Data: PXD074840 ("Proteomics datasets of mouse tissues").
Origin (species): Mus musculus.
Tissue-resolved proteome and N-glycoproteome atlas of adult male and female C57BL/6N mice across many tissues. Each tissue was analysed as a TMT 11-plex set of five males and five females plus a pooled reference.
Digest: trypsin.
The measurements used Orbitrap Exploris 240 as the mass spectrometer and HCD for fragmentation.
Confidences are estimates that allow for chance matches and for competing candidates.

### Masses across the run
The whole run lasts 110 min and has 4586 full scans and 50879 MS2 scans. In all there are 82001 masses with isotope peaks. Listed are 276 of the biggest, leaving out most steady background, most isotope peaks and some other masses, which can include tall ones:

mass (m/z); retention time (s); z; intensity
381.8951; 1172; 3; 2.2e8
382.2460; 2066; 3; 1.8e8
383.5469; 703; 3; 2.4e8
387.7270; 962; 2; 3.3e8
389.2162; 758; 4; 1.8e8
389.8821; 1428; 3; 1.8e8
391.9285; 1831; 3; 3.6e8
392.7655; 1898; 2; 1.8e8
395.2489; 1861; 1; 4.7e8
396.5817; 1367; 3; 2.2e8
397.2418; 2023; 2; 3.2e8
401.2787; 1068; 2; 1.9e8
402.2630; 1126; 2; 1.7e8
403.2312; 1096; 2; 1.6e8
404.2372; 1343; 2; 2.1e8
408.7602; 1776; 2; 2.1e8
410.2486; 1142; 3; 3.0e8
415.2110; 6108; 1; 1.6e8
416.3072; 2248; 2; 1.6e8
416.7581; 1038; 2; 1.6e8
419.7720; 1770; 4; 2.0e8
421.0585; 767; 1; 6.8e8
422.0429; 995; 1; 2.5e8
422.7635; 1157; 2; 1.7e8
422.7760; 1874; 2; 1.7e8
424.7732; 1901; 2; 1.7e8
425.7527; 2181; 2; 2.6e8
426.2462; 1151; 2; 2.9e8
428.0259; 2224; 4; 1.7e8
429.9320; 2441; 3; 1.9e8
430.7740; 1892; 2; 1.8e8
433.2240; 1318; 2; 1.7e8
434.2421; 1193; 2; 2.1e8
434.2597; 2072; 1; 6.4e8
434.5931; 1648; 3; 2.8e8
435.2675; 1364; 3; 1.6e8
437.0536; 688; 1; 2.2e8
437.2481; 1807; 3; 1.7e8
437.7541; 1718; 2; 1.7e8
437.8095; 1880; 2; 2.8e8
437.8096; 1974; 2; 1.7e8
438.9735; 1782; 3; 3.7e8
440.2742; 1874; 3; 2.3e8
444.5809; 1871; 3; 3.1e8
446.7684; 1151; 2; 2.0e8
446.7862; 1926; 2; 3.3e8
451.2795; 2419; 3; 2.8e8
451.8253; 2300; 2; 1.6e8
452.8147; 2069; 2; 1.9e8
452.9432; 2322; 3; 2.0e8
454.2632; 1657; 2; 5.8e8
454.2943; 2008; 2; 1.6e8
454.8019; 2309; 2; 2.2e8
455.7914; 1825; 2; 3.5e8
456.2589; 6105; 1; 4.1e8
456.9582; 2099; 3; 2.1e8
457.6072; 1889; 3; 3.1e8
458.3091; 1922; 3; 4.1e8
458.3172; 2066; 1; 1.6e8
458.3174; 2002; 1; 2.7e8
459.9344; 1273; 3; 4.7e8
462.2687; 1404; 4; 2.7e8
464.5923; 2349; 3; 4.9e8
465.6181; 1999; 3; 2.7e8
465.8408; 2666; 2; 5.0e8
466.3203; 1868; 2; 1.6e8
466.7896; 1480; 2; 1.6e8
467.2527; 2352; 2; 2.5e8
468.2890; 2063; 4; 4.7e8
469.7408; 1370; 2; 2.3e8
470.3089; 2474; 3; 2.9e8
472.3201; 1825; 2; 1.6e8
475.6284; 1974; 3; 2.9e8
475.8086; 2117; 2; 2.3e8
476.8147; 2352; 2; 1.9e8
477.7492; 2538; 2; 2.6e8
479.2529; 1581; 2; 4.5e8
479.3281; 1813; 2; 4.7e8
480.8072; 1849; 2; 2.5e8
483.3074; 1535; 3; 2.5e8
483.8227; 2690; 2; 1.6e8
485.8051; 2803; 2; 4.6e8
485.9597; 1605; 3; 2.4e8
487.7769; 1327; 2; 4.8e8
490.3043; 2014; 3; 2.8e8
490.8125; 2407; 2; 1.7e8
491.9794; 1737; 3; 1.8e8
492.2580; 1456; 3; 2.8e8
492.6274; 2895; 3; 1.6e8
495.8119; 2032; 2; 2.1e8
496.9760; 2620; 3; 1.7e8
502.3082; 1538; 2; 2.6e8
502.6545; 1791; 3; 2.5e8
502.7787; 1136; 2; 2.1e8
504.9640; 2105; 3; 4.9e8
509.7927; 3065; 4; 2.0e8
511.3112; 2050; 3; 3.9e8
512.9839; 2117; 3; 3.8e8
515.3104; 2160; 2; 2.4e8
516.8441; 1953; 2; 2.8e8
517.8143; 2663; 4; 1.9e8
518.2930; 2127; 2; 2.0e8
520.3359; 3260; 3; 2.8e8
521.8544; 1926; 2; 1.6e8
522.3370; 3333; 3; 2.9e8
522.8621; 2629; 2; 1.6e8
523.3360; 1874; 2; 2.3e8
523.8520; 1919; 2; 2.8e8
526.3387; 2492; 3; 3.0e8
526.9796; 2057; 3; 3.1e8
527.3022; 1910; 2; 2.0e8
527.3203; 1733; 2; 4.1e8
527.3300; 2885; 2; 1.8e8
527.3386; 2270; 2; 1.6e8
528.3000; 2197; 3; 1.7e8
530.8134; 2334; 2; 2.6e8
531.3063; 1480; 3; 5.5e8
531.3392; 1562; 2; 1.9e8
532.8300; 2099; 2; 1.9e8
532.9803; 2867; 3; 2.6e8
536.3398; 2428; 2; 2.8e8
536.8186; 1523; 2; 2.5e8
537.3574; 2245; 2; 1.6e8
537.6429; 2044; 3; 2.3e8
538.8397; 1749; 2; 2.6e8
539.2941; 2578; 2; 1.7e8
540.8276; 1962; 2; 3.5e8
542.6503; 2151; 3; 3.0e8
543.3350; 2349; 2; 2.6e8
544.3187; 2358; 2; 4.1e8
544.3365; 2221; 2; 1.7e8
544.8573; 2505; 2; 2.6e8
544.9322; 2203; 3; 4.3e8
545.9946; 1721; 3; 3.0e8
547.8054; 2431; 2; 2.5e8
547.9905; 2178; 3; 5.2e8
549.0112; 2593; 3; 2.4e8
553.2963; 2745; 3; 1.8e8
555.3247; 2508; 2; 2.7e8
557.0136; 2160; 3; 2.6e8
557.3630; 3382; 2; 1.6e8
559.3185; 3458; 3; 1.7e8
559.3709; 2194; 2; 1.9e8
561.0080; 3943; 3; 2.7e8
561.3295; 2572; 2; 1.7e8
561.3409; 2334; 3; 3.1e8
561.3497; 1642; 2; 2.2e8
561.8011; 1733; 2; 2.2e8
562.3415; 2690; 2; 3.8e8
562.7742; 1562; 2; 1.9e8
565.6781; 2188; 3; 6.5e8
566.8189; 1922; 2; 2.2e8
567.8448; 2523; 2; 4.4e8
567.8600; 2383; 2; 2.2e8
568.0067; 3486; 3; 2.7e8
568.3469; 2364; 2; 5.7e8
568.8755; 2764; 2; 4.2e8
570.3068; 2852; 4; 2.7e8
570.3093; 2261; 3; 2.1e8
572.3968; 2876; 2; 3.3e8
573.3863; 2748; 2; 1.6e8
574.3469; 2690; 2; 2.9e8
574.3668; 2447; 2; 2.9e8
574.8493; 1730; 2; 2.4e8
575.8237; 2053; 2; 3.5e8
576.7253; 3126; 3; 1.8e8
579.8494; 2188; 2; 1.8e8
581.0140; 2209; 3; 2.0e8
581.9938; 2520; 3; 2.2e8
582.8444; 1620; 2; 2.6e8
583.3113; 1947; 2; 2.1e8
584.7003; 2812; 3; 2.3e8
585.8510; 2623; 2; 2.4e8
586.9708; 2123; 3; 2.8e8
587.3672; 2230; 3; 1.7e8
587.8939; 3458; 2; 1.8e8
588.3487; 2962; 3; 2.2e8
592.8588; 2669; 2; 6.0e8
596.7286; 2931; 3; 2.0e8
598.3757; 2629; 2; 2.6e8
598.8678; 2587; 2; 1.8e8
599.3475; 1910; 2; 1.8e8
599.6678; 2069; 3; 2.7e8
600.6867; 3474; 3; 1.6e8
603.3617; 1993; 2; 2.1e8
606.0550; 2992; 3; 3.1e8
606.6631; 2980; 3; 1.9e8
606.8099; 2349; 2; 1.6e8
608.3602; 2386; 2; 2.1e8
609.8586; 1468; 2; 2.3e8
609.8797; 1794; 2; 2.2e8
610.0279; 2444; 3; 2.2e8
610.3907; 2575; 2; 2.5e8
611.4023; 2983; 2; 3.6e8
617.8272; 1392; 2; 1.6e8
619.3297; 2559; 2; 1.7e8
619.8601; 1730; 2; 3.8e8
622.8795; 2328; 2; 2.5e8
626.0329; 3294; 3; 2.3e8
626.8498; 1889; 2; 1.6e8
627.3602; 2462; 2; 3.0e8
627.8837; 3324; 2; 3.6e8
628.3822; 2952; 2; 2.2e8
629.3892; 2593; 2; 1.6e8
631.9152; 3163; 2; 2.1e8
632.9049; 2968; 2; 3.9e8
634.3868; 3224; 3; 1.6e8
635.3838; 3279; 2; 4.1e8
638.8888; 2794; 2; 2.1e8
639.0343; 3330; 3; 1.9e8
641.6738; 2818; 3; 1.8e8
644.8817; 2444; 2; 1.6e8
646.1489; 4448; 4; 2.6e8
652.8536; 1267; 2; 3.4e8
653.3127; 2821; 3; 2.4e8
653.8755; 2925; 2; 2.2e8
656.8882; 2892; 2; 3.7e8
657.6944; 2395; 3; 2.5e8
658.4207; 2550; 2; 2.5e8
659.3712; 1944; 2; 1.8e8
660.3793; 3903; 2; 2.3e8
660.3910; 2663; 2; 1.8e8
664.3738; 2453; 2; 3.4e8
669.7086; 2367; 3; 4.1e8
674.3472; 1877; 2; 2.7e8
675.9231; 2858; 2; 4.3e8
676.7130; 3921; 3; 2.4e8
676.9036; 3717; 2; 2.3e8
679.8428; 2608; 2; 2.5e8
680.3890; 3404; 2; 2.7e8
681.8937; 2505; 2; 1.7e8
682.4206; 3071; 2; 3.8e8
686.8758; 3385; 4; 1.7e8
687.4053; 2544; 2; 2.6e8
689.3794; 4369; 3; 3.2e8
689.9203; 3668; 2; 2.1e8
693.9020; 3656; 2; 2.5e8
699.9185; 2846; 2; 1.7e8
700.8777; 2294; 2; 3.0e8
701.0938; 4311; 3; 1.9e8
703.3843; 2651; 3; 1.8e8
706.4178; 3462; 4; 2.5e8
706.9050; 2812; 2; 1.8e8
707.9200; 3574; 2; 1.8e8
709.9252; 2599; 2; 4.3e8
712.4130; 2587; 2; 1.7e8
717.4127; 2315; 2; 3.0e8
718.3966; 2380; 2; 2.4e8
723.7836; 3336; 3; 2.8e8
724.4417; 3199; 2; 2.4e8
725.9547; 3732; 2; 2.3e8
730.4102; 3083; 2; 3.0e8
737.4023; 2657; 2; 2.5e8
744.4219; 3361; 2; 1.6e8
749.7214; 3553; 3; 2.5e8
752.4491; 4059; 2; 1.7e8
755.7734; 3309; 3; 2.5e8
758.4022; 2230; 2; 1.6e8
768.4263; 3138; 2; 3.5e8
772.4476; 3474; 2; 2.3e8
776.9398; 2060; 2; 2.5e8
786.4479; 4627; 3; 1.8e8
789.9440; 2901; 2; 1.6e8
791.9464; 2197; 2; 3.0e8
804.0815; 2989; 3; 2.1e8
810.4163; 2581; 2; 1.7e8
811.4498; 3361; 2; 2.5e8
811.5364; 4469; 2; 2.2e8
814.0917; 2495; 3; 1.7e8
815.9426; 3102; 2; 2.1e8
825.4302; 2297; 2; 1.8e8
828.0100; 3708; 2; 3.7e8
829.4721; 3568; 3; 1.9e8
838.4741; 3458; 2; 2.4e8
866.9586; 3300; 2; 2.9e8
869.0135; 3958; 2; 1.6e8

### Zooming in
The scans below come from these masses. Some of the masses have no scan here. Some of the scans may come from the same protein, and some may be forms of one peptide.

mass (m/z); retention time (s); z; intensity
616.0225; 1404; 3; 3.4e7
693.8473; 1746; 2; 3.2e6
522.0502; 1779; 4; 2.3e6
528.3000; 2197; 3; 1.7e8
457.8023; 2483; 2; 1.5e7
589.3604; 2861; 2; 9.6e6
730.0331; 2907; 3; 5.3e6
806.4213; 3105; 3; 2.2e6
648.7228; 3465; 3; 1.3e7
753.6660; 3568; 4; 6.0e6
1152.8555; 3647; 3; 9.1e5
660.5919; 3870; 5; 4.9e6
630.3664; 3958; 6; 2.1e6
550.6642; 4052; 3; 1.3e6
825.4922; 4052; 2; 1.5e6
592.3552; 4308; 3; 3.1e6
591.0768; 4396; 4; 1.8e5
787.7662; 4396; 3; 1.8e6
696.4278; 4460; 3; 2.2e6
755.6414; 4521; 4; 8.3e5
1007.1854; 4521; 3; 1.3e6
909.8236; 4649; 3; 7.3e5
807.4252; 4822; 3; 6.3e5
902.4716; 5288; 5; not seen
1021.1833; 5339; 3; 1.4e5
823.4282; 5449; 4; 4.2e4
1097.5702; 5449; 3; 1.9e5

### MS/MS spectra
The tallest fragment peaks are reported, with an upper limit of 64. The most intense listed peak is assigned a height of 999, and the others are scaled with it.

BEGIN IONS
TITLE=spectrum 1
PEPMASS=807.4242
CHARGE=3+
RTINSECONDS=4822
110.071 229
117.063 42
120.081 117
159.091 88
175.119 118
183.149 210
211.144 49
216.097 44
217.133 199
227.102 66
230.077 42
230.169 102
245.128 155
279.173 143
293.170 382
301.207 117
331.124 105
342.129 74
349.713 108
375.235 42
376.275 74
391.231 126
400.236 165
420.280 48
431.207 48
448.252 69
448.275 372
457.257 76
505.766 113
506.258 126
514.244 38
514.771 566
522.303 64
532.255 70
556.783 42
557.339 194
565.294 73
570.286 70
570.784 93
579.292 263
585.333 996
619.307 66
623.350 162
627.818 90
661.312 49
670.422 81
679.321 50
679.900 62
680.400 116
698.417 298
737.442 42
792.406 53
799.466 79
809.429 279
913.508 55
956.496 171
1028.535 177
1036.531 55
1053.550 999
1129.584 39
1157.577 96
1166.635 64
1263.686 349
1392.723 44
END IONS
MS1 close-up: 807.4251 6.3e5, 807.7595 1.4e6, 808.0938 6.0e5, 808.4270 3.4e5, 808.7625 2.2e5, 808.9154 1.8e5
First choice: [+229.1629]-AFHITNDEPIPFWTFLSR
Est. probability: 99%
Could also be: none
Assignments: y8 = 1053.550 | b3 = 585.333 | b7(2+) = 514.771 | b3(2+) = 293.170 | b2 = 448.275 | y10 = 1263.686 | b4 = 698.417 | y6 = 809.429 | b8(2+) = 579.292 | immonium H = 110.071 | int PI-CO = 183.149 | int PF-CO = 217.133 | a3 = 557.339 | b7 = 1028.535 | y7 = 956.496 | b5(2+) = 400.236 | y5 = 623.350 | int PF = 245.128 | b5-H2O(2+) = 391.231 | b7-NH3(2+) = 506.258 | y1 = 175.119 | immonium F = 120.081 | b1 = 301.207 | b4-H2O = 680.400 | b7-H2O(2+) = 505.766 | b4(2+) = 349.713 | int TND = 331.124 | cleaved tag = 230.169 | b8 = 1157.577 | b8-NH3(2+) = 570.784 | b9(2+) = 627.818 | immonium W = 159.091 | a4 = 670.422 | b5 = 799.466 | b6(2+) = 457.257 | int DEP = 342.129 | int PFWT = 532.255 | b8-H2O(2+) = 570.286 | b6-H2O(2+) = 448.252 | b9-NH3(2+) = 619.307 | int EP = 227.102 | y4 = 522.303 | y9 = 1166.635 | y8-NH3 = 1036.531 | b6 = 913.508 | y6-NH3 = 792.406 | int PFWTF = 679.321 | int PI = 211.144 | int PFW = 431.207 | a2 = 420.280 | y11 = 1392.723 | int TN = 216.097 | int ND = 230.077 | y3 = 375.235 | a8 = 1129.584

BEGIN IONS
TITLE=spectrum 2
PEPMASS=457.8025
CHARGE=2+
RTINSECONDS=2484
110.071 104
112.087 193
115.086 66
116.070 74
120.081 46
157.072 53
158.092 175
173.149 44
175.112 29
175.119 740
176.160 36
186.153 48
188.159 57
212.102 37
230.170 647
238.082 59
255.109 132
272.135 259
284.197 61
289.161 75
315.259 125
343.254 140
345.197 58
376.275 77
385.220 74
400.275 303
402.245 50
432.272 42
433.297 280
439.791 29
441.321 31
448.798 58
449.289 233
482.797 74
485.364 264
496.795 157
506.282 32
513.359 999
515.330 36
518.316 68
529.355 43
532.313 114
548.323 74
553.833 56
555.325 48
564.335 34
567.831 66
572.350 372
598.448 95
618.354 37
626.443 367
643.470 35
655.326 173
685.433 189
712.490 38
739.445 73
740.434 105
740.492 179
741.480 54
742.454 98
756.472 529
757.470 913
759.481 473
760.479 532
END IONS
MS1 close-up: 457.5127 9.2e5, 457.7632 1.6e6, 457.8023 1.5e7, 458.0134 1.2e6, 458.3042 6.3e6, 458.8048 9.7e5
First choice: unknown

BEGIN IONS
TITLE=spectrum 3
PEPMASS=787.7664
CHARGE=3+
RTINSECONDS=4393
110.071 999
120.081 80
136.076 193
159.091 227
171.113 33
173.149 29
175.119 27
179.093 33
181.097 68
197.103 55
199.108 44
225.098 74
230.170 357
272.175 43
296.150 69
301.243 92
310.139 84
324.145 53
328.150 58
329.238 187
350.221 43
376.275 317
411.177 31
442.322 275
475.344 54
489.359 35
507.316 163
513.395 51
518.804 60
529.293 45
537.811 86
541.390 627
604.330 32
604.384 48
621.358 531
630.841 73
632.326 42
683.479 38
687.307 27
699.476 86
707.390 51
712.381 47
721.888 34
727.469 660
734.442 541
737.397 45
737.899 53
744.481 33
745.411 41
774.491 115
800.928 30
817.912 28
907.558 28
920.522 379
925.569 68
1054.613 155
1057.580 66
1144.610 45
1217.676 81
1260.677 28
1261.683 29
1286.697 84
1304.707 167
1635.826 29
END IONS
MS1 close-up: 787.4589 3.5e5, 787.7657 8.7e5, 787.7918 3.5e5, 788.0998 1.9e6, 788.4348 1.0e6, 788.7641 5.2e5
First choice: [+229.1629]-VLVWPTEYSHWINMK[+229.1629]
Est. probability: 99%
Could also be: none
Assignments: immonium H = 110.071 | b4 = 727.469 | b3 = 541.390 | y4 = 734.442 | y3 = 621.358 | y5 = 920.522 | cleaved tag = 230.170 | y1 = 376.275 | b2 = 442.322 | immonium W = 159.091 | immonium Y = 136.076 | b1 = 329.238 | b9 = 1304.707 | y2 = 507.316 | b7 = 1054.613 | a1 = 301.243 | a4 = 699.476 | b9-H2O = 1286.697 | int PTE-H2O = 310.139 | b8 = 1217.676 | int SH = 225.098 | int HW-CO = 296.150 | int PT-H2O = 181.097 | b6 = 925.569 | y6 = 1057.580 | int PTE = 328.150 | int SH-CO = 197.103 | int HW = 324.145 | a3 = 513.395 | b10-H2O(2+) = 712.381 | y7 = 1144.610 | y6(2+) = 529.293 | int PT = 199.108 | int PT-CO = 171.113 | y3-NH3 = 604.330 | int SHW = 411.177 | y11(2+) = 817.912 | b6-H2O = 907.558

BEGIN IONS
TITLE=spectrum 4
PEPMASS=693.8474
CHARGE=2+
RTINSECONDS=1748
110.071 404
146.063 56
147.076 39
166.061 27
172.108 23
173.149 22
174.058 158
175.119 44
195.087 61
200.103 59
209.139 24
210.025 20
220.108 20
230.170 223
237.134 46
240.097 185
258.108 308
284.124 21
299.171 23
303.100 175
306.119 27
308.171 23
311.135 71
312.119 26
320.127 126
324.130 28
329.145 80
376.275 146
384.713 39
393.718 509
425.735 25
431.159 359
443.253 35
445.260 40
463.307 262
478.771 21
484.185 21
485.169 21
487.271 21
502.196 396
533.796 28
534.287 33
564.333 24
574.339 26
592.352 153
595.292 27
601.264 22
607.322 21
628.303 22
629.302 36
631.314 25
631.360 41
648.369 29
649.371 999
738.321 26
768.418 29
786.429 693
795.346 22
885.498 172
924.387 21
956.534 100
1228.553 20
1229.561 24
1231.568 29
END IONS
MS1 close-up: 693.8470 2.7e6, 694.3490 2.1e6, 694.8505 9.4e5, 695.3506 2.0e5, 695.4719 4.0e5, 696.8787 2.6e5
First choice: [+42.0106]-MEQAVHGESK[+229.1629]
Est. probability: 99%
Could also be: none
Assignments: y4 = 649.371 | y5 = 786.429 | y5(2+) = 393.718 | immonium H = 110.071 | b4 = 502.196 | b3 = 431.159 | int EQ = 258.108 | y2 = 463.307 | cleaved tag = 230.170 | int EQ-H2O = 240.097 | b2 = 303.100 | y6 = 885.498 | b1 = 174.058 | y3 = 592.352 | y1 = 376.275 | y7 = 956.534 | int EQA = 329.145 | int EQA-H2O = 311.135 | int HG = 195.087 | int QA = 200.103 | a1 = 146.063 | int VH = 237.134 | y4-H2O = 631.360 | y5-H2O(2+) = 384.713 | y6(2+) = 443.253 | y8-NH3(2+) = 534.287 | y5-H2O = 768.418 | int HGE = 324.130 | y8-H2O(2+) = 533.796 | int HGE-H2O = 306.119 | y3-H2O = 574.339 | b6 = 738.321 | int VH-CO = 209.139 | int QAV = 299.171 | int QA-CO = 172.108 | int AVH = 308.171 | b5 = 601.264 | b7 = 795.346 | y9(2+) = 607.322 | y7(2+) = 478.771 | b4-H2O = 484.185 | b4-NH3 = 485.169 | b8 = 924.387

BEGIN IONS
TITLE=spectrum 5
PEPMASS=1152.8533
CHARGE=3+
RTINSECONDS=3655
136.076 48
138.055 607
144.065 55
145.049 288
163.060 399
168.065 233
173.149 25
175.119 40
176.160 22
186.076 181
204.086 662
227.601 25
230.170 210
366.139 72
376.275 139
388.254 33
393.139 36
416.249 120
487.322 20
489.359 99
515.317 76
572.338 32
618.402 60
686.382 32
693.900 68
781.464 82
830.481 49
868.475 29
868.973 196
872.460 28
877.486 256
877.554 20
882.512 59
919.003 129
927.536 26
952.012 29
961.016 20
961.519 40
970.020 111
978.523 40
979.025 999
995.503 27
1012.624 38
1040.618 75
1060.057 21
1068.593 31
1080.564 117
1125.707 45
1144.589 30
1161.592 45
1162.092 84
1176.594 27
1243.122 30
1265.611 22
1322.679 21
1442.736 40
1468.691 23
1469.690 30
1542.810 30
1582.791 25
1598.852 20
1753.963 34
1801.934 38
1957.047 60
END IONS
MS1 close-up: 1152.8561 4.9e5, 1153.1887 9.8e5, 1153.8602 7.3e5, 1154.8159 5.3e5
First choice: [+229.1629]-WVGN[+1702.5813]WTYELK[+229.1629]
Est. probability: 90%
Could also be: none
Assignments: Y1(2+) = 979.025 | ox HexNAc = 204.086 | ox HexNAc fragment = 138.055 | Y0(2+) = 877.486 | ox HexNAc-2H2O = 168.065 | cleaved tag = 230.170 | ox HexNAc-H2O = 186.076 | y1 = 376.275 | b1 = 416.249 | Y2(2+) = 1080.564 | y2 = 489.359 | Y3(2+) isotope = 1162.092 | y4 = 781.464 | b2 = 515.317 | ox HexHexNAc = 366.139 | Y1 = 1957.047 | y3 = 618.402 | y5 = 882.512 | ox HexNAc fragment = 144.065 | immonium Y = 136.076 | Y3(2+) = 1161.592 | Y0 = 1753.963 | a1 = 388.254 | b4 = 686.382 | b3 = 572.338 | y6 = 1068.593 | b5 = 872.460 | b8 = 1265.611 | a2 = 487.322

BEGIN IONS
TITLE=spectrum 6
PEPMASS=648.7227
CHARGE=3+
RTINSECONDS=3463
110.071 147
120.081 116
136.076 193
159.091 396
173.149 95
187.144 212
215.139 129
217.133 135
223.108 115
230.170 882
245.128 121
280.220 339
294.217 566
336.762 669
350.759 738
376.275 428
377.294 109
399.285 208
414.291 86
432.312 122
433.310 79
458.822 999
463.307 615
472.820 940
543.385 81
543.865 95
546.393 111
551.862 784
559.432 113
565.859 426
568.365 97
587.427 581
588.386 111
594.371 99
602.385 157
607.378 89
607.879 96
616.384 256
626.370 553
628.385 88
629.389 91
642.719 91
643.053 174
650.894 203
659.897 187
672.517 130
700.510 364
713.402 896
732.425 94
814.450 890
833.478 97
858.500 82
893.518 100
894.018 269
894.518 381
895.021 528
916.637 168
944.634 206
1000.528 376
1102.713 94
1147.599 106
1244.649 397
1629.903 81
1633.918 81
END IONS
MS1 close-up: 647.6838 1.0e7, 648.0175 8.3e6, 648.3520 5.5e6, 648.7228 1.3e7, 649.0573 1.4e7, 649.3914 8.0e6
First choice: [+229.1629]-K[+229.1629]LPFWTSYSK[+229.1629]
Est. probability: 99%
Could also be: none
Assignments: b4(2+) = 472.820 | y4 = 713.402 | y5 = 814.450 | cleaved tag = 230.170 | b2(2+) = 350.759 | y2 = 463.307 | b1 = 587.427 | b1(2+) = 294.217 | y3 = 626.370 | y1 = 376.275 | b5(2+) = 565.859 | y8 = 1244.649 | immonium W = 159.091 | y6 = 1000.528 | b2 = 700.510 | b6(2+) = 616.384 | b3(2+) = 399.285 | b4 = 944.634 | b7-H2O(2+) = 650.894 | immonium Y = 136.076 | b7(2+) = 659.897 | precursor-NH3(3+) = 643.053 | a4 = 916.637 | int PF-CO = 217.133 | a2 = 672.517 | int PF = 245.128 | immonium F = 120.081 | a1 = 559.432 | y7 = 1147.599 | b6-H2O(2+) isotope = 607.879 | b8-H2O(2+) = 732.425 | precursor-H2O(3+) = 642.719 | b6-H2O(2+) = 607.378

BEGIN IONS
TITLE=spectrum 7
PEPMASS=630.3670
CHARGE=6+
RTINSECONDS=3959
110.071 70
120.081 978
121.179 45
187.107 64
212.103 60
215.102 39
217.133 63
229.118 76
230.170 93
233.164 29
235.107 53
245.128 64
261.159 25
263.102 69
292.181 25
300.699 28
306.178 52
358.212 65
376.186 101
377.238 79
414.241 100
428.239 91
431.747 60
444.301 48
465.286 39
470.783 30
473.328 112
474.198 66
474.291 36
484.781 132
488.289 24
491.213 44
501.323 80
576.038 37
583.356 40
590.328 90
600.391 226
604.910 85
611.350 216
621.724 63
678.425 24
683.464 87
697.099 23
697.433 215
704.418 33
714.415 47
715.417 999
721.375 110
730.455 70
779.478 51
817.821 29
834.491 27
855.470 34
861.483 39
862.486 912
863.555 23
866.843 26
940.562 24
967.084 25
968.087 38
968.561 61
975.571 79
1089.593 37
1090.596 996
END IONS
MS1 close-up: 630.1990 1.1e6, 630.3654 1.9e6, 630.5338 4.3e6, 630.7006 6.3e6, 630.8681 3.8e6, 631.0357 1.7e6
First choice: [+229.1629]-FPHPFLPNFDFVGGLHC[+57.0215]K[+229.1629]PAK[+229.1629]PLPK[+229.1629]
Est. probability: 99%
Could also be: none
Assignments: immonium F = 120.081 | b3 = 611.350 | y13(3+) = 697.433 | b6(2+) = 484.781 | y2 = 473.328 | b10(2+) = 721.375 | cleaved tag = 230.170 | b5(2+) = 428.239 | b8(2+) = 590.328 | y4 = 683.464 | y7(2+) = 604.910 | b1 = 377.238 | immonium H = 110.071 | y14(3+) = 730.455 | int PNFD = 474.198 | int PFL = 358.212 | y10(3+) = 621.724 | b6 = 968.561 | b3(2+) = 306.178 | y15(3+) = 779.478 | a3 = 583.356 | y9(3+) = 576.038 | b2 = 474.291 | b5 = 855.470 | y16(3+) = 817.821 | y17(3+) = 866.843 | a6 = 940.562 | y12(3+) = 678.425 | y9(2+) = 863.555

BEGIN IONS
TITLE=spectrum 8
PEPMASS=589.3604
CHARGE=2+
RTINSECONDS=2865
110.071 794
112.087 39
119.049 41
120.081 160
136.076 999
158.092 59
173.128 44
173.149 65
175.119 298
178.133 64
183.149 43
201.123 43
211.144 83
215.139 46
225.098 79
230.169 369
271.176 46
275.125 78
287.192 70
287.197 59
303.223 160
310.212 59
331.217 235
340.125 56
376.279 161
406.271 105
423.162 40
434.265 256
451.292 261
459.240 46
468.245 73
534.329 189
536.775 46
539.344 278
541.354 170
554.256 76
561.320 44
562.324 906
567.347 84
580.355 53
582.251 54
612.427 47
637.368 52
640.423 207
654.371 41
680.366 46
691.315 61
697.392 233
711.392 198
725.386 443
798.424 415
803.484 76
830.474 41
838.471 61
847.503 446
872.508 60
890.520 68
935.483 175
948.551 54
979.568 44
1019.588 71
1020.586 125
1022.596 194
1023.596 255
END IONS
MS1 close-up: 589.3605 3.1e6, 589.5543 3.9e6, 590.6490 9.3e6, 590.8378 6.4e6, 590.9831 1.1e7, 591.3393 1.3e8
First choice: [+229.1629]-TPLVYSLR
Est. probability: 99%
Could also be: none
Assignments: immonium Y = 136.076 | y7 = 847.503 | cleaved tag = 230.169 | y1 = 175.119 | b1 = 331.217 | b4 = 640.423 | b3 = 541.354 | a1 = 303.223 | b5 = 803.484 | b6 = 890.520 | b6-H2O = 872.508 | y1-NH3 = 158.092 | int PLV = 310.212 | precursor-H2O(2+) = 580.355 | y5 = 637.368 | a4 = 612.427 | y2-NH3 = 271.176 | y7-NH3 = 830.474 | immonium R-NH3 = 112.087

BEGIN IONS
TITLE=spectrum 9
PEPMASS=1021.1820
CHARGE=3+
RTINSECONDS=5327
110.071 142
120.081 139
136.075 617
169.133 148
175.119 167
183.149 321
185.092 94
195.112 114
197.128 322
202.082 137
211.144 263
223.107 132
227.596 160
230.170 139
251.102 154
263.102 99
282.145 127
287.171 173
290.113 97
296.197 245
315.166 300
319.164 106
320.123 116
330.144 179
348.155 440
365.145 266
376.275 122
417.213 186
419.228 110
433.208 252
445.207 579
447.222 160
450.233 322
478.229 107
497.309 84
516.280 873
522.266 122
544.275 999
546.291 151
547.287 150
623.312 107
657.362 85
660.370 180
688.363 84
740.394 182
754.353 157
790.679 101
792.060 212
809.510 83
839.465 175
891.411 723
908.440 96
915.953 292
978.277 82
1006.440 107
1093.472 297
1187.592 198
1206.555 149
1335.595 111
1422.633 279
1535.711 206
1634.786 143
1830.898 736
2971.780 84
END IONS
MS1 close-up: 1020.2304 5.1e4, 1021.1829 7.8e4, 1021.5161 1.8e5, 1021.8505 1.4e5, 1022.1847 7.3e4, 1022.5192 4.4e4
First choice: YSGGLPLPPSYVPVVLSELSDHMTFAER
Est. probability: 99%
Could also be: none
Assignments: int PPSYV = 544.275 | y16 = 1830.898 | y7 = 891.411 | immonium Y = 136.075 | int PPSY = 445.207 | int PSY = 348.155 | a5 = 450.233 | int SGGL = 315.166 | y9 = 1093.472 | y16(2+) = 915.953 | y12 = 1422.633 | b4 = 365.145 | int VPV = 296.197 | y13 = 1535.711 | y21(2+) = 1187.592 | a7 = 660.370 | int PSY-H2O = 330.144 | y1 = 175.119 | int PSYV = 447.222 | y6 = 754.353 | b2 = 251.102 | y10 = 1206.555 | y14 = 1634.786 | immonium H = 110.071 | immonium F = 120.081 | int SGG = 202.082 | a2 = 223.107 | int PPS = 282.145 | y4 = 522.266 | y11 = 1335.595 | b5 = 478.229 | y5 = 623.312 | y8 = 1006.440 | b3-H2O = 290.113 | b7 = 688.363

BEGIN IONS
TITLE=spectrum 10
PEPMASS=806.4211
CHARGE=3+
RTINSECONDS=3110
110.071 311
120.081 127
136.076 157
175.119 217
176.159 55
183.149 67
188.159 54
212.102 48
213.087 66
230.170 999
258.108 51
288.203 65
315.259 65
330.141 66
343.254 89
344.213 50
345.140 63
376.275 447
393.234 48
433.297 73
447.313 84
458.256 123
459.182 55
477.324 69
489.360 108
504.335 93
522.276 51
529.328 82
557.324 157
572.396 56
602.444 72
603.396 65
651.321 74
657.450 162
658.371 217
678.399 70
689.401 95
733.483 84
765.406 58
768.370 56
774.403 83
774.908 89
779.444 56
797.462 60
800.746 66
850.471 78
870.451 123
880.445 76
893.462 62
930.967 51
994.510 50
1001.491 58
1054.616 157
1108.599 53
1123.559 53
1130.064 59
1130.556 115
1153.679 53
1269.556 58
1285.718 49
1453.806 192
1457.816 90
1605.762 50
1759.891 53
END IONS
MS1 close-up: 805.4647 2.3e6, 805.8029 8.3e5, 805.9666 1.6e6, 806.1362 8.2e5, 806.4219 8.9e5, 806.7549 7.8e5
First choice: [+229.1629]-NNVTPDMMEEMYK[+229.1629]K[+229.1629]
Est. probability: 99%
Could also be: none
Assignments: cleaved tag = 230.170 | y1 = 376.275 | b4 = 658.371 | b3 = 557.324 | immonium Y = 136.076 | b2 = 458.256 | b6 = 870.451 | y8(2+) isotope = 774.908 | y8(2+) = 774.403 | a3 = 529.328 | y10(2+) = 880.445 | precursor-NH3(3+) = 800.746 | y8-H2O(2+) = 765.406 | b7 = 1001.491 | y10 = 1759.891 | y11(2+) = 930.967 | b1 = 344.213 | y6 = 1285.718

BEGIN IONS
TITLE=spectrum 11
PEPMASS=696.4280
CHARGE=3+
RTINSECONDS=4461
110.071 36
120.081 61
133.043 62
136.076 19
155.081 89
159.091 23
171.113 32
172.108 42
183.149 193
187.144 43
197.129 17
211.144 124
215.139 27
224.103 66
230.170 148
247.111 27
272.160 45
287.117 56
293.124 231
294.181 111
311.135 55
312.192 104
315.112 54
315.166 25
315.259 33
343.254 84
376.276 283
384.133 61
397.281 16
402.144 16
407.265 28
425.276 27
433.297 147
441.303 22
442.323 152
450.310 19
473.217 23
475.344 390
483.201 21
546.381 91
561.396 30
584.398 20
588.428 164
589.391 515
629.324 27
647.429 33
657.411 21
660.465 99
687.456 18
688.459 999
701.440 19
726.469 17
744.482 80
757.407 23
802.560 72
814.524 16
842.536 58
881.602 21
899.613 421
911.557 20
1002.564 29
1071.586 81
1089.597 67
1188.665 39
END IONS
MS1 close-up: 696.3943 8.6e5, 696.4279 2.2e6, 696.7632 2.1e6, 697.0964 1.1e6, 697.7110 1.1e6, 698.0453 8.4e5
First choice: [+229.1629]-IVFVPGC[+57.0215]SVPLTIVK[+229.1629]
Est. probability: 99%
Could also be: none
Assignments: b4 = 688.459 | b3 = 589.391 | y6 = 899.613 | y2 = 475.344 | y1 = 376.276 | int PL-CO = 183.149 | y3 = 588.428 | b2 = 442.323 | cleaved tag = 230.170 | int PL = 211.144 | int PLT-H2O = 294.181 | int PLT = 312.192 | a4 = 660.465 | int PG = 155.081 | b1 = 343.254 | b8-H2O = 1071.586 | y5 = 802.560 | b8 = 1089.597 | immonium C(cam) = 133.043 | immonium F = 120.081 | b6 = 842.536 | int PGC[+57.0215] = 315.112 | int LT-CO = 187.144 | b9 = 1188.665 | a1 = 315.259 | a3 = 561.396 | b7 = 1002.564 | int LT = 215.139 | int PLTI = 425.276 | y6-H2O(2+) = 441.303 | y6-H2O = 881.602 | y6(2+) = 450.310 | int VP = 197.129 | int PGC[+57.0215]S = 402.144

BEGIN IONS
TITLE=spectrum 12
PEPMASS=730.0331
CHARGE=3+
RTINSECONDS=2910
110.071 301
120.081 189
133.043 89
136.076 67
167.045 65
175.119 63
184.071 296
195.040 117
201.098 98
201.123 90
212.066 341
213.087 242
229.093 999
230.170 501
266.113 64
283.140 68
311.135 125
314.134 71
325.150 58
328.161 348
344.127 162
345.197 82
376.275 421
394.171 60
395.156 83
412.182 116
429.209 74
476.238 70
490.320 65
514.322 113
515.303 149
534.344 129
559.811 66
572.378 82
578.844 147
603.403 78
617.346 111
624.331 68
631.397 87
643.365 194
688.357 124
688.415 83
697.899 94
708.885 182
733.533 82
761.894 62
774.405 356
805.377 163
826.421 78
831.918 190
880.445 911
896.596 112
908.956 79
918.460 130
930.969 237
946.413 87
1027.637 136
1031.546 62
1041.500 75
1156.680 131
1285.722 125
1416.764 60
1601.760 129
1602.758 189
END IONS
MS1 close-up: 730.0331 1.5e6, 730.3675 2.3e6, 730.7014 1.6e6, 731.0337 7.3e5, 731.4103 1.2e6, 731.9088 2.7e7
Against scan 10, the neutral mass is about 229.16 Da lighter. Shared peaks include scan 10's y1, y6, y8(2+), y10(2+) and y11(2+). Shifted by that mass: that scan's b2 to 229.093, b3 to 328.161, b4 to 429.209.
First choice: NNVTPDMMEEMYK[+229.1629]K[+229.1629]
Est. probability: 99%
Could also be: none
Assignments: b2 = 229.093 | y10(2+) = 880.445 | cleaved tag = 230.170 | y1 = 376.275 | y8(2+) = 774.405 | b3 = 328.161 | b2-NH3 = 212.066 | int PD = 213.087 | y11(2+) = 930.969 | y6(2+) = 643.365 | y9(2+) = 831.918 | y7(2+) = 708.885 | int PDM = 344.127 | y5(2+) = 578.844 | y4 = 1027.637 | y5 = 1156.680 | b3-NH3 = 311.135 | y6 = 1285.722 | b4-NH3 = 412.182 | y4(2+) = 514.322 | y3 = 896.596 | a2 = 201.098 | int VT = 201.123 | y2 = 733.533 | b4 = 429.209 | int TPD = 314.134 | immonium Y = 136.076 | y7 = 1416.764

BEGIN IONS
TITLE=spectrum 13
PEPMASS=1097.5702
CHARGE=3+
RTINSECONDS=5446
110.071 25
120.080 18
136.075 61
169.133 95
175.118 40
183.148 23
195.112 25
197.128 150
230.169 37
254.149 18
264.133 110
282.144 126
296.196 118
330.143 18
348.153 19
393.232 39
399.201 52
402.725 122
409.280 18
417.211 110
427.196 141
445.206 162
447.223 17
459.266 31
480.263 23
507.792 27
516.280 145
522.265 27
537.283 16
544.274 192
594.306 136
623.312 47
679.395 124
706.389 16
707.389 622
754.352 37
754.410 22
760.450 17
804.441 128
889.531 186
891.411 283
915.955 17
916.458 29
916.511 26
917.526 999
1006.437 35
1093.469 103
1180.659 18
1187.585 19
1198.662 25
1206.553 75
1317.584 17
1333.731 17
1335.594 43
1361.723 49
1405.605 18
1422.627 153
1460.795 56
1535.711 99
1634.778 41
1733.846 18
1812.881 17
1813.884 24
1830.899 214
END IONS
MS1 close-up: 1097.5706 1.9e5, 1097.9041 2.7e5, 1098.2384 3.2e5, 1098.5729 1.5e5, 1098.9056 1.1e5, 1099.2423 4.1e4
Relative to scan 9, this peptide measures about 229.16 Da heavier. Shared peaks include scan 9's y10, y11, y12, y13, y14, y16, y16(2+) and y21(2+). Shifted by that mass: scan 9's b2 to 480.263, b4 to 594.306, b5 to 707.389, b7 to 917.526.
First choice: [+229.1629]-YSGGLPLPPSYVPVVLSELSDHMTFAER
Est. probability: 99%
Could also be: none
Assignments: b7 = 917.526 | b5 = 707.389 | y7 = 891.411 | y16 = 1830.899 | int PPSYV = 544.274 | a7 = 889.531 | int PPSY = 445.206 | y12 = 1422.627 | int VP = 197.128 | b4 = 594.306 | b6 = 804.441 | int PPS = 282.144 | a5 = 679.395 | int VPV = 296.196 | int PPS-H2O = 264.133 | y9 = 1093.469 | y13 = 1535.711 | int VP-CO = 169.133 | y10 = 1206.553 | immonium Y = 136.075 | b12 = 1460.795 | b11 = 1361.723 | y5 = 623.312 | y11 = 1335.594 | y14 = 1634.778 | y1 = 175.118 | b1 = 393.232 | y6 = 754.352 | cleaved tag = 230.169 | y8 = 1006.437 | y16(2+) isotope = 916.458 | y4 = 522.265 | immonium H = 110.071 | int PP = 195.112 | b10 = 1198.662 | y16-NH3 = 1813.884 | b2 = 480.263 | int PSY = 348.153 | y21(2+) = 1187.585 | immonium F = 120.080 | y12-NH3 = 1405.605 | int PVVL = 409.280 | b10-H2O = 1180.659 | int PSY-H2O = 330.143 | y15 = 1733.846 | y11-H2O = 1317.584 | y16(2+) = 915.955 | y16-H2O = 1812.881 | a11 = 1333.731 | int PSYV = 447.223 | b3 = 537.283

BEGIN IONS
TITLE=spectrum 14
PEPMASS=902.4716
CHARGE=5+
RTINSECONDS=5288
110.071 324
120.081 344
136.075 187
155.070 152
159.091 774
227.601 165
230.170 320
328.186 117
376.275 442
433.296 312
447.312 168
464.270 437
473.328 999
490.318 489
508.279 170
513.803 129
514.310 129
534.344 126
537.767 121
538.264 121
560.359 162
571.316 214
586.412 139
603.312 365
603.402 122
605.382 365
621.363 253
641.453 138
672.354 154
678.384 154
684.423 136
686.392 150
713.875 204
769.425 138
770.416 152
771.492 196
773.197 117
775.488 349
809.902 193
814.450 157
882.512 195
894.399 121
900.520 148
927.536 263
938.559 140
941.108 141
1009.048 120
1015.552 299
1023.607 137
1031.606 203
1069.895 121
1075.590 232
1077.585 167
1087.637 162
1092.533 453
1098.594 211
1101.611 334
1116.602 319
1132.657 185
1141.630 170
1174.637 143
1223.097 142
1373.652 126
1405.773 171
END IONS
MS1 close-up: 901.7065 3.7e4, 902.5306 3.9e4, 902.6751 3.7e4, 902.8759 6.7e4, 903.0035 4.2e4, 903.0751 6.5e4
First choice: [+229.1629]-FMIGNGENLVDFTFVENVVHGHILAAEHLSQDAALGGK[+229.1629]
Est. probability: 90%
Could also be: none
Assignments: y3 = 490.318 | b8 = 1092.533 | y1 = 376.275 | immonium F = 120.081 | immonium H = 110.071 | cleaved tag = 230.170 | y2 = 433.296 | b3 = 621.363 | y9 = 1075.590 | b2 = 508.279 | y19(2+) = 1077.585 | b4 = 678.384 | y4 = 603.402 | y18(2+) = 1009.048 | int LVD = 328.186
Probable second peptide in the scan: [+229.1629]-EEVVTIDTWMQGLLK[+229.1629]PTC[+57.0215]LYGQLPK[+229.1629] (4+, m/z 902.50): y2 = 473.328 | y3 = 586.412 | b4 = 686.392 | y5 = 771.492 | b6 = 900.520 | b7 = 1015.552 | b8 = 1116.602 | y10 = 1405.773

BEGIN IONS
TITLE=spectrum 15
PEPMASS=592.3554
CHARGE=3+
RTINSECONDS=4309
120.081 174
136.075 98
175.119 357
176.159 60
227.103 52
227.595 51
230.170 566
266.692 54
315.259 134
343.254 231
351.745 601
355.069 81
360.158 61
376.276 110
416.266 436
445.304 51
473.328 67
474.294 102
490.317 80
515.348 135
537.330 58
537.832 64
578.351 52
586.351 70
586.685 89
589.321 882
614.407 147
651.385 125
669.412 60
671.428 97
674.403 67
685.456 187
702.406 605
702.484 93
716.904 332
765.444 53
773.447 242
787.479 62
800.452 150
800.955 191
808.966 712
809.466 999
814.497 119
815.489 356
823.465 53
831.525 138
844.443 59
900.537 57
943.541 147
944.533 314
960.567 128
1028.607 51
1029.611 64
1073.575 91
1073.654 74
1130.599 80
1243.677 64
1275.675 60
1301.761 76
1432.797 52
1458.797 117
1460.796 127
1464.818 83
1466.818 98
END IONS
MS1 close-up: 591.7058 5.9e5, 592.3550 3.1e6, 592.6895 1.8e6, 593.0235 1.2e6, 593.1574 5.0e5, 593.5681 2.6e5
First choice: [+229.1629]-LMDLLEEGLK[+229.1629]R
Est. probability: 99%
Could also be: none
Assignments: b3 = 589.321 | b4 = 702.406 | y4(2+) = 351.745 | cleaved tag = 230.170 | y5(2+) = 416.266 | y1 = 175.119 | b5 = 815.489 | y10(2+) = 716.904 | b6 = 944.533 | b1 = 343.254 | y4-NH3 = 685.456 | y6-NH3 = 943.541 | y5 = 831.525 | y2-NH3 = 515.348 | a1 = 315.259 | y6 = 960.567 | y9(2+) = 651.385 | y5-NH3 = 814.497 | b2 = 474.294 | y4 = 702.484 | b7 = 1073.575 | precursor-NH3(3+) = 586.685 | b8 = 1130.599 | y9 = 1301.761 | y7 = 1073.654 | precursor-H2O(3+) = 586.351 | b9 = 1243.677 | y7(2+) isotope = 537.832 | int MDL = 360.158 | y7(2+) = 537.330 | y2(2+) = 266.692 | y10 = 1432.797

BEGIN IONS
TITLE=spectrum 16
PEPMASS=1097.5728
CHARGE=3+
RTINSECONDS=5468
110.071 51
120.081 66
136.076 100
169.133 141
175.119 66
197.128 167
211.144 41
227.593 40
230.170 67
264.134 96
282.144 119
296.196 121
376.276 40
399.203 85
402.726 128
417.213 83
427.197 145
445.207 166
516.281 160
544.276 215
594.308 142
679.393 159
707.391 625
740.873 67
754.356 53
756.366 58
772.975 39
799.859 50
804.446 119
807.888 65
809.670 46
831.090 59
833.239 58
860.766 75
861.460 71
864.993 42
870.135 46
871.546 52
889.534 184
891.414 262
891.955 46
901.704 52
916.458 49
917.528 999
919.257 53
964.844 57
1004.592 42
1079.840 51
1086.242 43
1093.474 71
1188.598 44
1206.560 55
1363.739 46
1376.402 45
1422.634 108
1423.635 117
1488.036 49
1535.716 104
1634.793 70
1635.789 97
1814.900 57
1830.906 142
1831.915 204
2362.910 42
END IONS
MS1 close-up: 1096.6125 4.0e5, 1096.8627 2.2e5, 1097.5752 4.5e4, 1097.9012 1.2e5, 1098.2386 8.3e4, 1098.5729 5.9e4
Same precursor as scan 13 and at about the same time. The peaks in common include that scan's y6, y7, y9, y10, y12, y13, y14 and y16.
First choice: [+229.1629]-YSGGLPLPPSYVPVVLSELSDHMTFAER
Est. probability: 90%
Could also be: none
Assignments: b7 = 917.528 | b5 = 707.391 | y7 = 891.414 | int PPSYV = 544.276 | y16 isotope = 1831.915 | a7 = 889.534 | int VP = 197.128 | int PPSY = 445.207 | a5 = 679.393 | b4 = 594.308 | y16 = 1830.906 | int VP-CO = 169.133 | int VPV = 296.196 | int PPS = 282.144 | b6 = 804.446 | y12 isotope = 1423.635 | y12 = 1422.634 | y13 = 1535.716 | immonium Y = 136.076 | y14 isotope = 1635.789 | int PPS-H2O = 264.134 | y9 = 1093.474 | y14 = 1634.793 | cleaved tag = 230.170 | immonium F = 120.081 | y1 = 175.119 | y10 = 1206.560 | y6 = 754.356 | immonium H = 110.071 | int LP = 211.144

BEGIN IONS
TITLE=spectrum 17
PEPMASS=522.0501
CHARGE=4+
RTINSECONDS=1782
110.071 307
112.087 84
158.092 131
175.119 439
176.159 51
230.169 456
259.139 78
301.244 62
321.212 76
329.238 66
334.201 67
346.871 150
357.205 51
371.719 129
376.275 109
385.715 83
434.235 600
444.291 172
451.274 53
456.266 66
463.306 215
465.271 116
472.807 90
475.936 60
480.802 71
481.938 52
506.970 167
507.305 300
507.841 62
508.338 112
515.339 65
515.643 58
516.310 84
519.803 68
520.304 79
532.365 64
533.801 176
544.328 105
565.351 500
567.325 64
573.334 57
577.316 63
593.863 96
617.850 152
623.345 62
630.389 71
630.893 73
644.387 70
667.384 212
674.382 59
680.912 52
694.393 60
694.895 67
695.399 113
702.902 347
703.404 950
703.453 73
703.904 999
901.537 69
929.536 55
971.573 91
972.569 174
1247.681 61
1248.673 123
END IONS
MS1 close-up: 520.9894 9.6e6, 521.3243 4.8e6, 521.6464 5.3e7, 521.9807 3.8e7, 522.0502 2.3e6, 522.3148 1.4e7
First choice: [+229.1629]-RGQVTGTHLTNDISK[+229.1629]
Est. probability: 45%
Could also be: none
Assignments: cleaved tag = 230.169 | immonium H = 110.071 | y2 = 463.306 | b8(2+) = 533.801 | b7(2+) = 465.271 | y1 = 376.275 | immonium R-NH3 = 112.087 | a7 = 901.537 | b7-H2O(2+) = 456.266 | b7 = 929.536

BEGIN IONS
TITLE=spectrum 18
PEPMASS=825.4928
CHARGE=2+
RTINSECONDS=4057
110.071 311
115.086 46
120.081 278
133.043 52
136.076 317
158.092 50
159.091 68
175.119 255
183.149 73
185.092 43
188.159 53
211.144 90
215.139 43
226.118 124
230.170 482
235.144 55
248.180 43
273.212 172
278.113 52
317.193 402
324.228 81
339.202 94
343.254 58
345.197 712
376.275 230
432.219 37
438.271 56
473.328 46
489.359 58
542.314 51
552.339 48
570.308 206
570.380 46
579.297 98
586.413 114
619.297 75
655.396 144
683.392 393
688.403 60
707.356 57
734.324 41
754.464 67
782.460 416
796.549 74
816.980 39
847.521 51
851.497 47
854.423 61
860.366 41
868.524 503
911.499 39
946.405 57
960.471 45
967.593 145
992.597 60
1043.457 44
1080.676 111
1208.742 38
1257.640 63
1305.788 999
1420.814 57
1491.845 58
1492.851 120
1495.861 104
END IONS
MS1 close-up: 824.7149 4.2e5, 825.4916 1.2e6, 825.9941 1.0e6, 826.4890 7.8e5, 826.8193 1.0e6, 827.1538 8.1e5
First choice: [+229.1629]-DPQLVPILIDAAR
Est. probability: 99%
Could also be: none
Assignments: y12 = 1305.788 | b1 = 345.197 | y8 = 868.524 | cleaved tag = 230.170 | b5 = 782.460 | y3 = 317.193 | b4 = 683.392 | y1 = 175.119 | b3 = 570.308 | y9 = 967.593 | a4 = 655.396 | int PQ = 226.118 | y10 = 1080.676 | int PQL = 339.202 | int PI = 211.144 | int PIL = 324.228 | int PI-CO = 183.149 | a5 = 754.464 | b7 = 992.597 | int PQLV = 438.271 | a3 = 542.314 | y1-NH3 = 158.092 | int PILID = 552.339 | y8-NH3 = 851.497 | precursor-NH3(2+) = 816.980 | y11 = 1208.742 | y4 = 432.219

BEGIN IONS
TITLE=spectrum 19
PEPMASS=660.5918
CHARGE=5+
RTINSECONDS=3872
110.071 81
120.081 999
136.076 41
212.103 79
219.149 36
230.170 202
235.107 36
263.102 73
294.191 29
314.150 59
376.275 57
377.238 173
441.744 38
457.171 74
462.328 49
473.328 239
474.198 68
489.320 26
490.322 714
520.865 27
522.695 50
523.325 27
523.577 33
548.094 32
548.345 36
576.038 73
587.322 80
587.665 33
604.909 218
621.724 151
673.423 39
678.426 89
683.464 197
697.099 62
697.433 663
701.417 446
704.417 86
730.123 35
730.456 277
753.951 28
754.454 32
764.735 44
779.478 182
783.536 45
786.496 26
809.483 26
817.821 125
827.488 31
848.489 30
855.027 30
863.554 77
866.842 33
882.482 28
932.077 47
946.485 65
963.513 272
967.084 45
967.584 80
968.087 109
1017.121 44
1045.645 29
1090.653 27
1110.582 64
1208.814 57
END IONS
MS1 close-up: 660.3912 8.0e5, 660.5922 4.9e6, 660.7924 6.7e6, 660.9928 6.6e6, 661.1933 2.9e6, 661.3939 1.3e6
Against scan 7, the neutral mass is about 478.24 Da lighter. Shared peaks include scan 7's y9(3+), y10(3+), y12(3+), y13(3+), y14(3+), y15(3+), y16(3+) and y17(3+). Shifted by that mass: that scan's b6 to 490.322 (b2 here).
First choice: [+229.1629]-FLPNFDFVGGLHC[+57.0215]K[+229.1629]PAK[+229.1629]PLPK[+229.1629]
Est. probability: 99%
Could also be: none
Assignments: immonium F = 120.081 | b2 = 490.322 | y13(3+) = 697.433 | b4 = 701.417 | y14(3+) = 730.456 | b6 = 963.513 | y2 = 473.328 | y7(2+) = 604.909 | cleaved tag = 230.170 | y4 = 683.464 | y15(3+) = 779.478 | b1 = 377.238 | y10(3+) = 621.724 | y16(3+) = 817.821 | y12(3+) = 678.426 | immonium H = 110.071 | int PN = 212.103 | y9(2+) = 863.554 | y9(3+) = 576.038 | int FD = 263.102 | int PNFD = 474.198 | b6-NH3 = 946.485 | b7 = 1110.582 | y1 = 376.275 | y7 = 1208.814 | y8(3+) = 522.695 | a2 = 462.328 | y10(2+) = 932.077 | y8(2+) = 783.536 | a4 = 673.423 | int FD-CO = 235.107 | y17(3+) = 866.842 | b5 = 848.489 | y13(2+) = 1045.645 | y5(2+) = 520.865

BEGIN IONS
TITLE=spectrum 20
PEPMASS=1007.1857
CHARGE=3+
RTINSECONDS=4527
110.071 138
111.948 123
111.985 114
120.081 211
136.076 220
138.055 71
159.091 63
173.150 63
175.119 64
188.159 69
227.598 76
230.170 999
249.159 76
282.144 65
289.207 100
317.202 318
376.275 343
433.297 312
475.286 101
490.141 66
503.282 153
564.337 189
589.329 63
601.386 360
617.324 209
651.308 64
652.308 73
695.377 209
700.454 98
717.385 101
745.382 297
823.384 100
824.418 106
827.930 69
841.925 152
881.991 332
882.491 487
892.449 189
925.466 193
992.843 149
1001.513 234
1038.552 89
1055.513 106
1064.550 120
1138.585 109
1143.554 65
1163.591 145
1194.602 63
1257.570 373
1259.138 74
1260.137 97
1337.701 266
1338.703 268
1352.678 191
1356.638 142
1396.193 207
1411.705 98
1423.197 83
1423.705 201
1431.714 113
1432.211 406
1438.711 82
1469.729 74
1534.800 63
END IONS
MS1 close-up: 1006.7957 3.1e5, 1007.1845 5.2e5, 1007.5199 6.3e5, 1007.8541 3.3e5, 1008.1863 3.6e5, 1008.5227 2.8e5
First choice: [+229.1629]-SWNQFYSDVLGRPTTLTEMMGK[+229.1629]
Est. probability: 99%
Could also be: none
Assignments: cleaved tag = 230.170 | y14(2+) isotope = 882.491 | b8 = 1257.570 | y1 = 376.275 | y14(2+) = 881.991 | b1 = 317.202 | y2 = 433.297 | b4 = 745.382 | y10 isotope = 1338.703 | y10 = 1337.701 | precursor-NH3(3+) = 1001.513 | immonium Y = 136.076 | immonium F = 120.081 | b3 = 617.324 | y4 = 695.377 | y6 = 925.466 | b5 = 892.449 | y3 = 564.337 | b2 = 503.282 | b12(2+) = 841.925 | b9 = 1356.638 | y17(2+) = 1064.550 | b6 = 1055.513 | y5 = 824.418 | a4 = 717.385 | a2 = 475.286 | a1 = 289.207 | y7 = 1038.552 | b10 = 1469.729 | y20(2+) = 1259.138 | a3 = 589.329 | immonium W = 159.091

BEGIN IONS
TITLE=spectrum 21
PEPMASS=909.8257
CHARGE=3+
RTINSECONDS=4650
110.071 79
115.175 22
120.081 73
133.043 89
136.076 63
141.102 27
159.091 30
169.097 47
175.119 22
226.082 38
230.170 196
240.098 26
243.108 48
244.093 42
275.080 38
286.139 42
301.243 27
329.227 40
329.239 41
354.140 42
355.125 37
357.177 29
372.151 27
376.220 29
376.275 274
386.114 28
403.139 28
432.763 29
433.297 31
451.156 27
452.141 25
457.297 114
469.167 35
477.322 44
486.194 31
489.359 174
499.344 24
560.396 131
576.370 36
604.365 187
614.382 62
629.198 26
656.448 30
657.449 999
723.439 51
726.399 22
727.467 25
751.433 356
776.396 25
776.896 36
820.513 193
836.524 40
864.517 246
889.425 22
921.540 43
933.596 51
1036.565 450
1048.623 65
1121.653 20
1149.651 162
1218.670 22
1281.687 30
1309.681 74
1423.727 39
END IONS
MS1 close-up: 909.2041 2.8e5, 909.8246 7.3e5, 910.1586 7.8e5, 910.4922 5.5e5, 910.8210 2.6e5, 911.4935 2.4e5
First choice: [+229.1629]-VQFFIGDLC[+57.0215]NQQDLYPALK[+229.1629]
Est. probability: 99%
Could also be: none
Assignments: y4 = 657.449 | b7 = 1036.565 | b4 = 751.433 | y1 = 376.275 | b5 = 864.517 | cleaved tag = 230.170 | y5 = 820.513 | b3 = 604.365 | y2 = 489.359 | b8 = 1149.651 | y3 = 560.396 | b2 = 457.297 | immonium C(cam) = 133.043 | b9 = 1309.681 | immonium F = 120.081 | y7 = 1048.623 | immonium Y = 136.076 | a4 = 723.439 | y6 = 933.596 | int NQ = 243.108 | int PA = 169.097 | b6 = 921.540 | int IGD = 286.139 | int QD = 244.093 | b1 = 329.239 | y4(2+) = 329.227 | a5 = 836.524 | b10 = 1423.727 | int C[+57.0215]N = 275.080 | a3 = 576.370 | int NQQD = 486.194 | a9 = 1281.687 | int QDL = 357.177 | int C[+57.0215]NQ = 403.139 | a1 = 301.243 | int PA-CO = 141.102 | int QQD = 372.151 | a8 = 1121.653

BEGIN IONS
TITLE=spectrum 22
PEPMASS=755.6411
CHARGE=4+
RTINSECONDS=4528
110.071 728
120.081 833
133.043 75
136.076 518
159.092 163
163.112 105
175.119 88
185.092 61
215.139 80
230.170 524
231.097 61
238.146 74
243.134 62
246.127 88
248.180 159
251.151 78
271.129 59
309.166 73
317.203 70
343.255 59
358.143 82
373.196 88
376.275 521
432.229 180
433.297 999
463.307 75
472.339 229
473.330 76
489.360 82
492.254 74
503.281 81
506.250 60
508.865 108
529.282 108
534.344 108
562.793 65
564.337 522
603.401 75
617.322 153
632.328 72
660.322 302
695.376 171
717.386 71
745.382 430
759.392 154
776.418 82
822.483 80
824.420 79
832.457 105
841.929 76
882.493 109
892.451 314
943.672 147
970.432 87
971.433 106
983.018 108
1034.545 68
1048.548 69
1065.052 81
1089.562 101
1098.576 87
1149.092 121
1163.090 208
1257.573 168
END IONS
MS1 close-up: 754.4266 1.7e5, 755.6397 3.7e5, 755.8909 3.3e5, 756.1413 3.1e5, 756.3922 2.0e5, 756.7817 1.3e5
Same neutral mass as scan 20, in a different charge state and at about the same time. Shared peaks include scan 20's b5, b8, b12(2+), y1, y2, y3, y4 and y5.
First choice: [+229.1629]-SWNQFYSDVLGRPTTLTEMMGK[+229.1629]
Est. probability: 99%
Could also be: none
Assignments: y2 = 433.297 | immonium F = 120.081 | cleaved tag = 230.170 | y3 = 564.337 | y1 = 376.275 | immonium Y = 136.076 | b4 = 745.382 | b5 = 892.451 | b18(2+) = 1163.090 | y4 = 695.376 | b8 = 1257.573 | immonium W = 159.092 | b3 = 617.322 | y16(2+) = 983.018 | y13(2+) = 832.457 | b17-H2O(2+) = 1089.562 | b17(2+) = 1098.576 | b2 = 503.281 | int TL = 215.139 | y5 = 824.420 | b12(2+) = 841.929 | a4 = 717.386 | b1 = 317.203 | int TE = 231.097

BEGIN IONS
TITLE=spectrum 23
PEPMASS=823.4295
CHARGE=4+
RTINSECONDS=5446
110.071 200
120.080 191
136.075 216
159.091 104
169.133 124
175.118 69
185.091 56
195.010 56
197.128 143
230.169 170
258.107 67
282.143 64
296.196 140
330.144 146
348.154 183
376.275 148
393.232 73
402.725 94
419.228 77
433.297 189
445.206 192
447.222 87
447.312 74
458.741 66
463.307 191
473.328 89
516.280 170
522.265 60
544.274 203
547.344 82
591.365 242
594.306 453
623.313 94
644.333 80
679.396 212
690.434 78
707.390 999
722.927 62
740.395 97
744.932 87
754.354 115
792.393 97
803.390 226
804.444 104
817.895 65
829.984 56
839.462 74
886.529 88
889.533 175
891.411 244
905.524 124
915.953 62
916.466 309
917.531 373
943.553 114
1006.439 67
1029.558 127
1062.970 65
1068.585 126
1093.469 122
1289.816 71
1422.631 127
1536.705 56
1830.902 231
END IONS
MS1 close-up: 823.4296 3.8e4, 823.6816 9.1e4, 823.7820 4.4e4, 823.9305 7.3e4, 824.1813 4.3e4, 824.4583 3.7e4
The same neutral mass as scan 13, at another charge and at about the same time. Recurring here: that scan's y5, y6, y7, y8, y9, y12, y16 and y16(2+).
First choice: [+229.1629]-YSGGLPLPPSYVPVVLSELSDHMTFAER
Est. probability: 99%
Could also be: none
Assignments: b5 = 707.390 | b4 = 594.306 | b7 = 917.531 | y7 = 891.411 | y16 = 1830.902 | immonium Y = 136.075 | a5 = 679.396 | int PPSYV = 544.274 | immonium H = 110.071 | int PPSY = 445.206 | immonium F = 120.080 | int PSY = 348.154 | a7 = 889.533 | cleaved tag = 230.169 | int PSY-H2O = 330.144 | int VP = 197.128 | int VPV = 296.196 | y12 = 1422.631 | int VP-CO = 169.133 | y9 = 1093.469 | y6 = 754.354 | b6 = 804.444 | y5 = 623.313 | int PSYV = 447.222 | b1 = 393.232 | y1 = 175.118 | y8 = 1006.439 | y14(2+) = 817.895 | int PPS = 282.143 | y16(2+) = 915.953 | y4 = 522.265 | int PS = 185.091

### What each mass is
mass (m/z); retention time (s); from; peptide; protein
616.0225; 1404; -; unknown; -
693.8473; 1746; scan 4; [+42.0106]-MEQAVHGESK[+229.1629]; Nsdhl
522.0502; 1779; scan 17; [+229.1629]-RGQVTGTHLTNDISK[+229.1629] (only a guess); Nsdhl, if the peptide is right
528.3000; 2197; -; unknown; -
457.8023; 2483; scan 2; unknown; -
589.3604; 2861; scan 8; [+229.1629]-TPLVYSLR; Ugt2b1
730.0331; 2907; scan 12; NNVTPDMMEEMYK[+229.1629]K[+229.1629]; Rpl5
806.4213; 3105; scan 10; [+229.1629]-NNVTPDMMEEMYK[+229.1629]K[+229.1629]; Rpl5
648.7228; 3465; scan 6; [+229.1629]-K[+229.1629]LPFWTSYSK[+229.1629]; Ugt2b1
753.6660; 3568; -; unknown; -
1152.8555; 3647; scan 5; [+229.1629]-WVGN[+1702.5813]WTYELK[+229.1629]; Ugt2b1
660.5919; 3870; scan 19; [+229.1629]-FLPNFDFVGGLHC[+57.0215]K[+229.1629]PAK[+229.1629]PLPK[+229.1629]; Ugt2b1
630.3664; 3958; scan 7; [+229.1629]-FPHPFLPNFDFVGGLHC[+57.0215]K[+229.1629]PAK[+229.1629]PLPK[+229.1629]; Ugt2b1
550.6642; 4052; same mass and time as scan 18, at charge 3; [+229.1629]-DPQLVPILIDAAR; Nsdhl
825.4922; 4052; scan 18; [+229.1629]-DPQLVPILIDAAR; Nsdhl
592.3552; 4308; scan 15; [+229.1629]-LMDLLEEGLK[+229.1629]R; Rars1
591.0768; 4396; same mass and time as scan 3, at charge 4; [+229.1629]-VLVWPTEYSHWINMK[+229.1629]; Ugt2b1
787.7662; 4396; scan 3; [+229.1629]-VLVWPTEYSHWINMK[+229.1629]; Ugt2b1
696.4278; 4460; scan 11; [+229.1629]-IVFVPGC[+57.0215]SVPLTIVK[+229.1629]; Rars1
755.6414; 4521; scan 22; [+229.1629]-SWNQFYSDVLGRPTTLTEMMGK[+229.1629]; Ugt2b1
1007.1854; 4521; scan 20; [+229.1629]-SWNQFYSDVLGRPTTLTEMMGK[+229.1629]; Ugt2b1
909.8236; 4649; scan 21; [+229.1629]-VQFFIGDLC[+57.0215]NQQDLYPALK[+229.1629]; Nsdhl
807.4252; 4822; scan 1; [+229.1629]-AFHITNDEPIPFWTFLSR; Nsdhl
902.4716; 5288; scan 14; [+229.1629]-FMIGNGENLVDFTFVENVVHGHILAAEHLSQDAALGGK[+229.1629]; Nsdhl
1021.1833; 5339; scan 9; YSGGLPLPPSYVPVVLSELSDHMTFAER; Ugt2b1
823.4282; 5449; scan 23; [+229.1629]-YSGGLPLPPSYVPVVLSELSDHMTFAER; Ugt2b1
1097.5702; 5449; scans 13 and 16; [+229.1629]-YSGGLPLPPSYVPVVLSELSDHMTFAER; Ugt2b1

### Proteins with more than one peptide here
- Scans 1, 4, 14, 18 and 21: 5 peptides of Sterol-4-alpha-carboxylate 3-dehydrogenase, decarboxylating (Nsdhl, Q9R1J0). These scans cover residues 1-10, 67-85, 197-209 and 215-270 of its 362 residues. Scan 17 may belong here too.
- Scans 3, 5, 6, 7, 8, 9, 13, 16, 19, 20, 22 and 23: 8 peptides of UDP-glucuronosyltransferase (Ugt2b1, Q8R084). These scans cover residues 26-40, 93-112, 167-174, 184-211, 232-253 and 267-291 of its 529 residues.
- Scans 11 and 15: 2 peptides of Arginine--tRNA ligase, cytoplasmic (Rars1, Q9D0I9). These scans cover residues 363-377 and 462-472 of its 660 residues.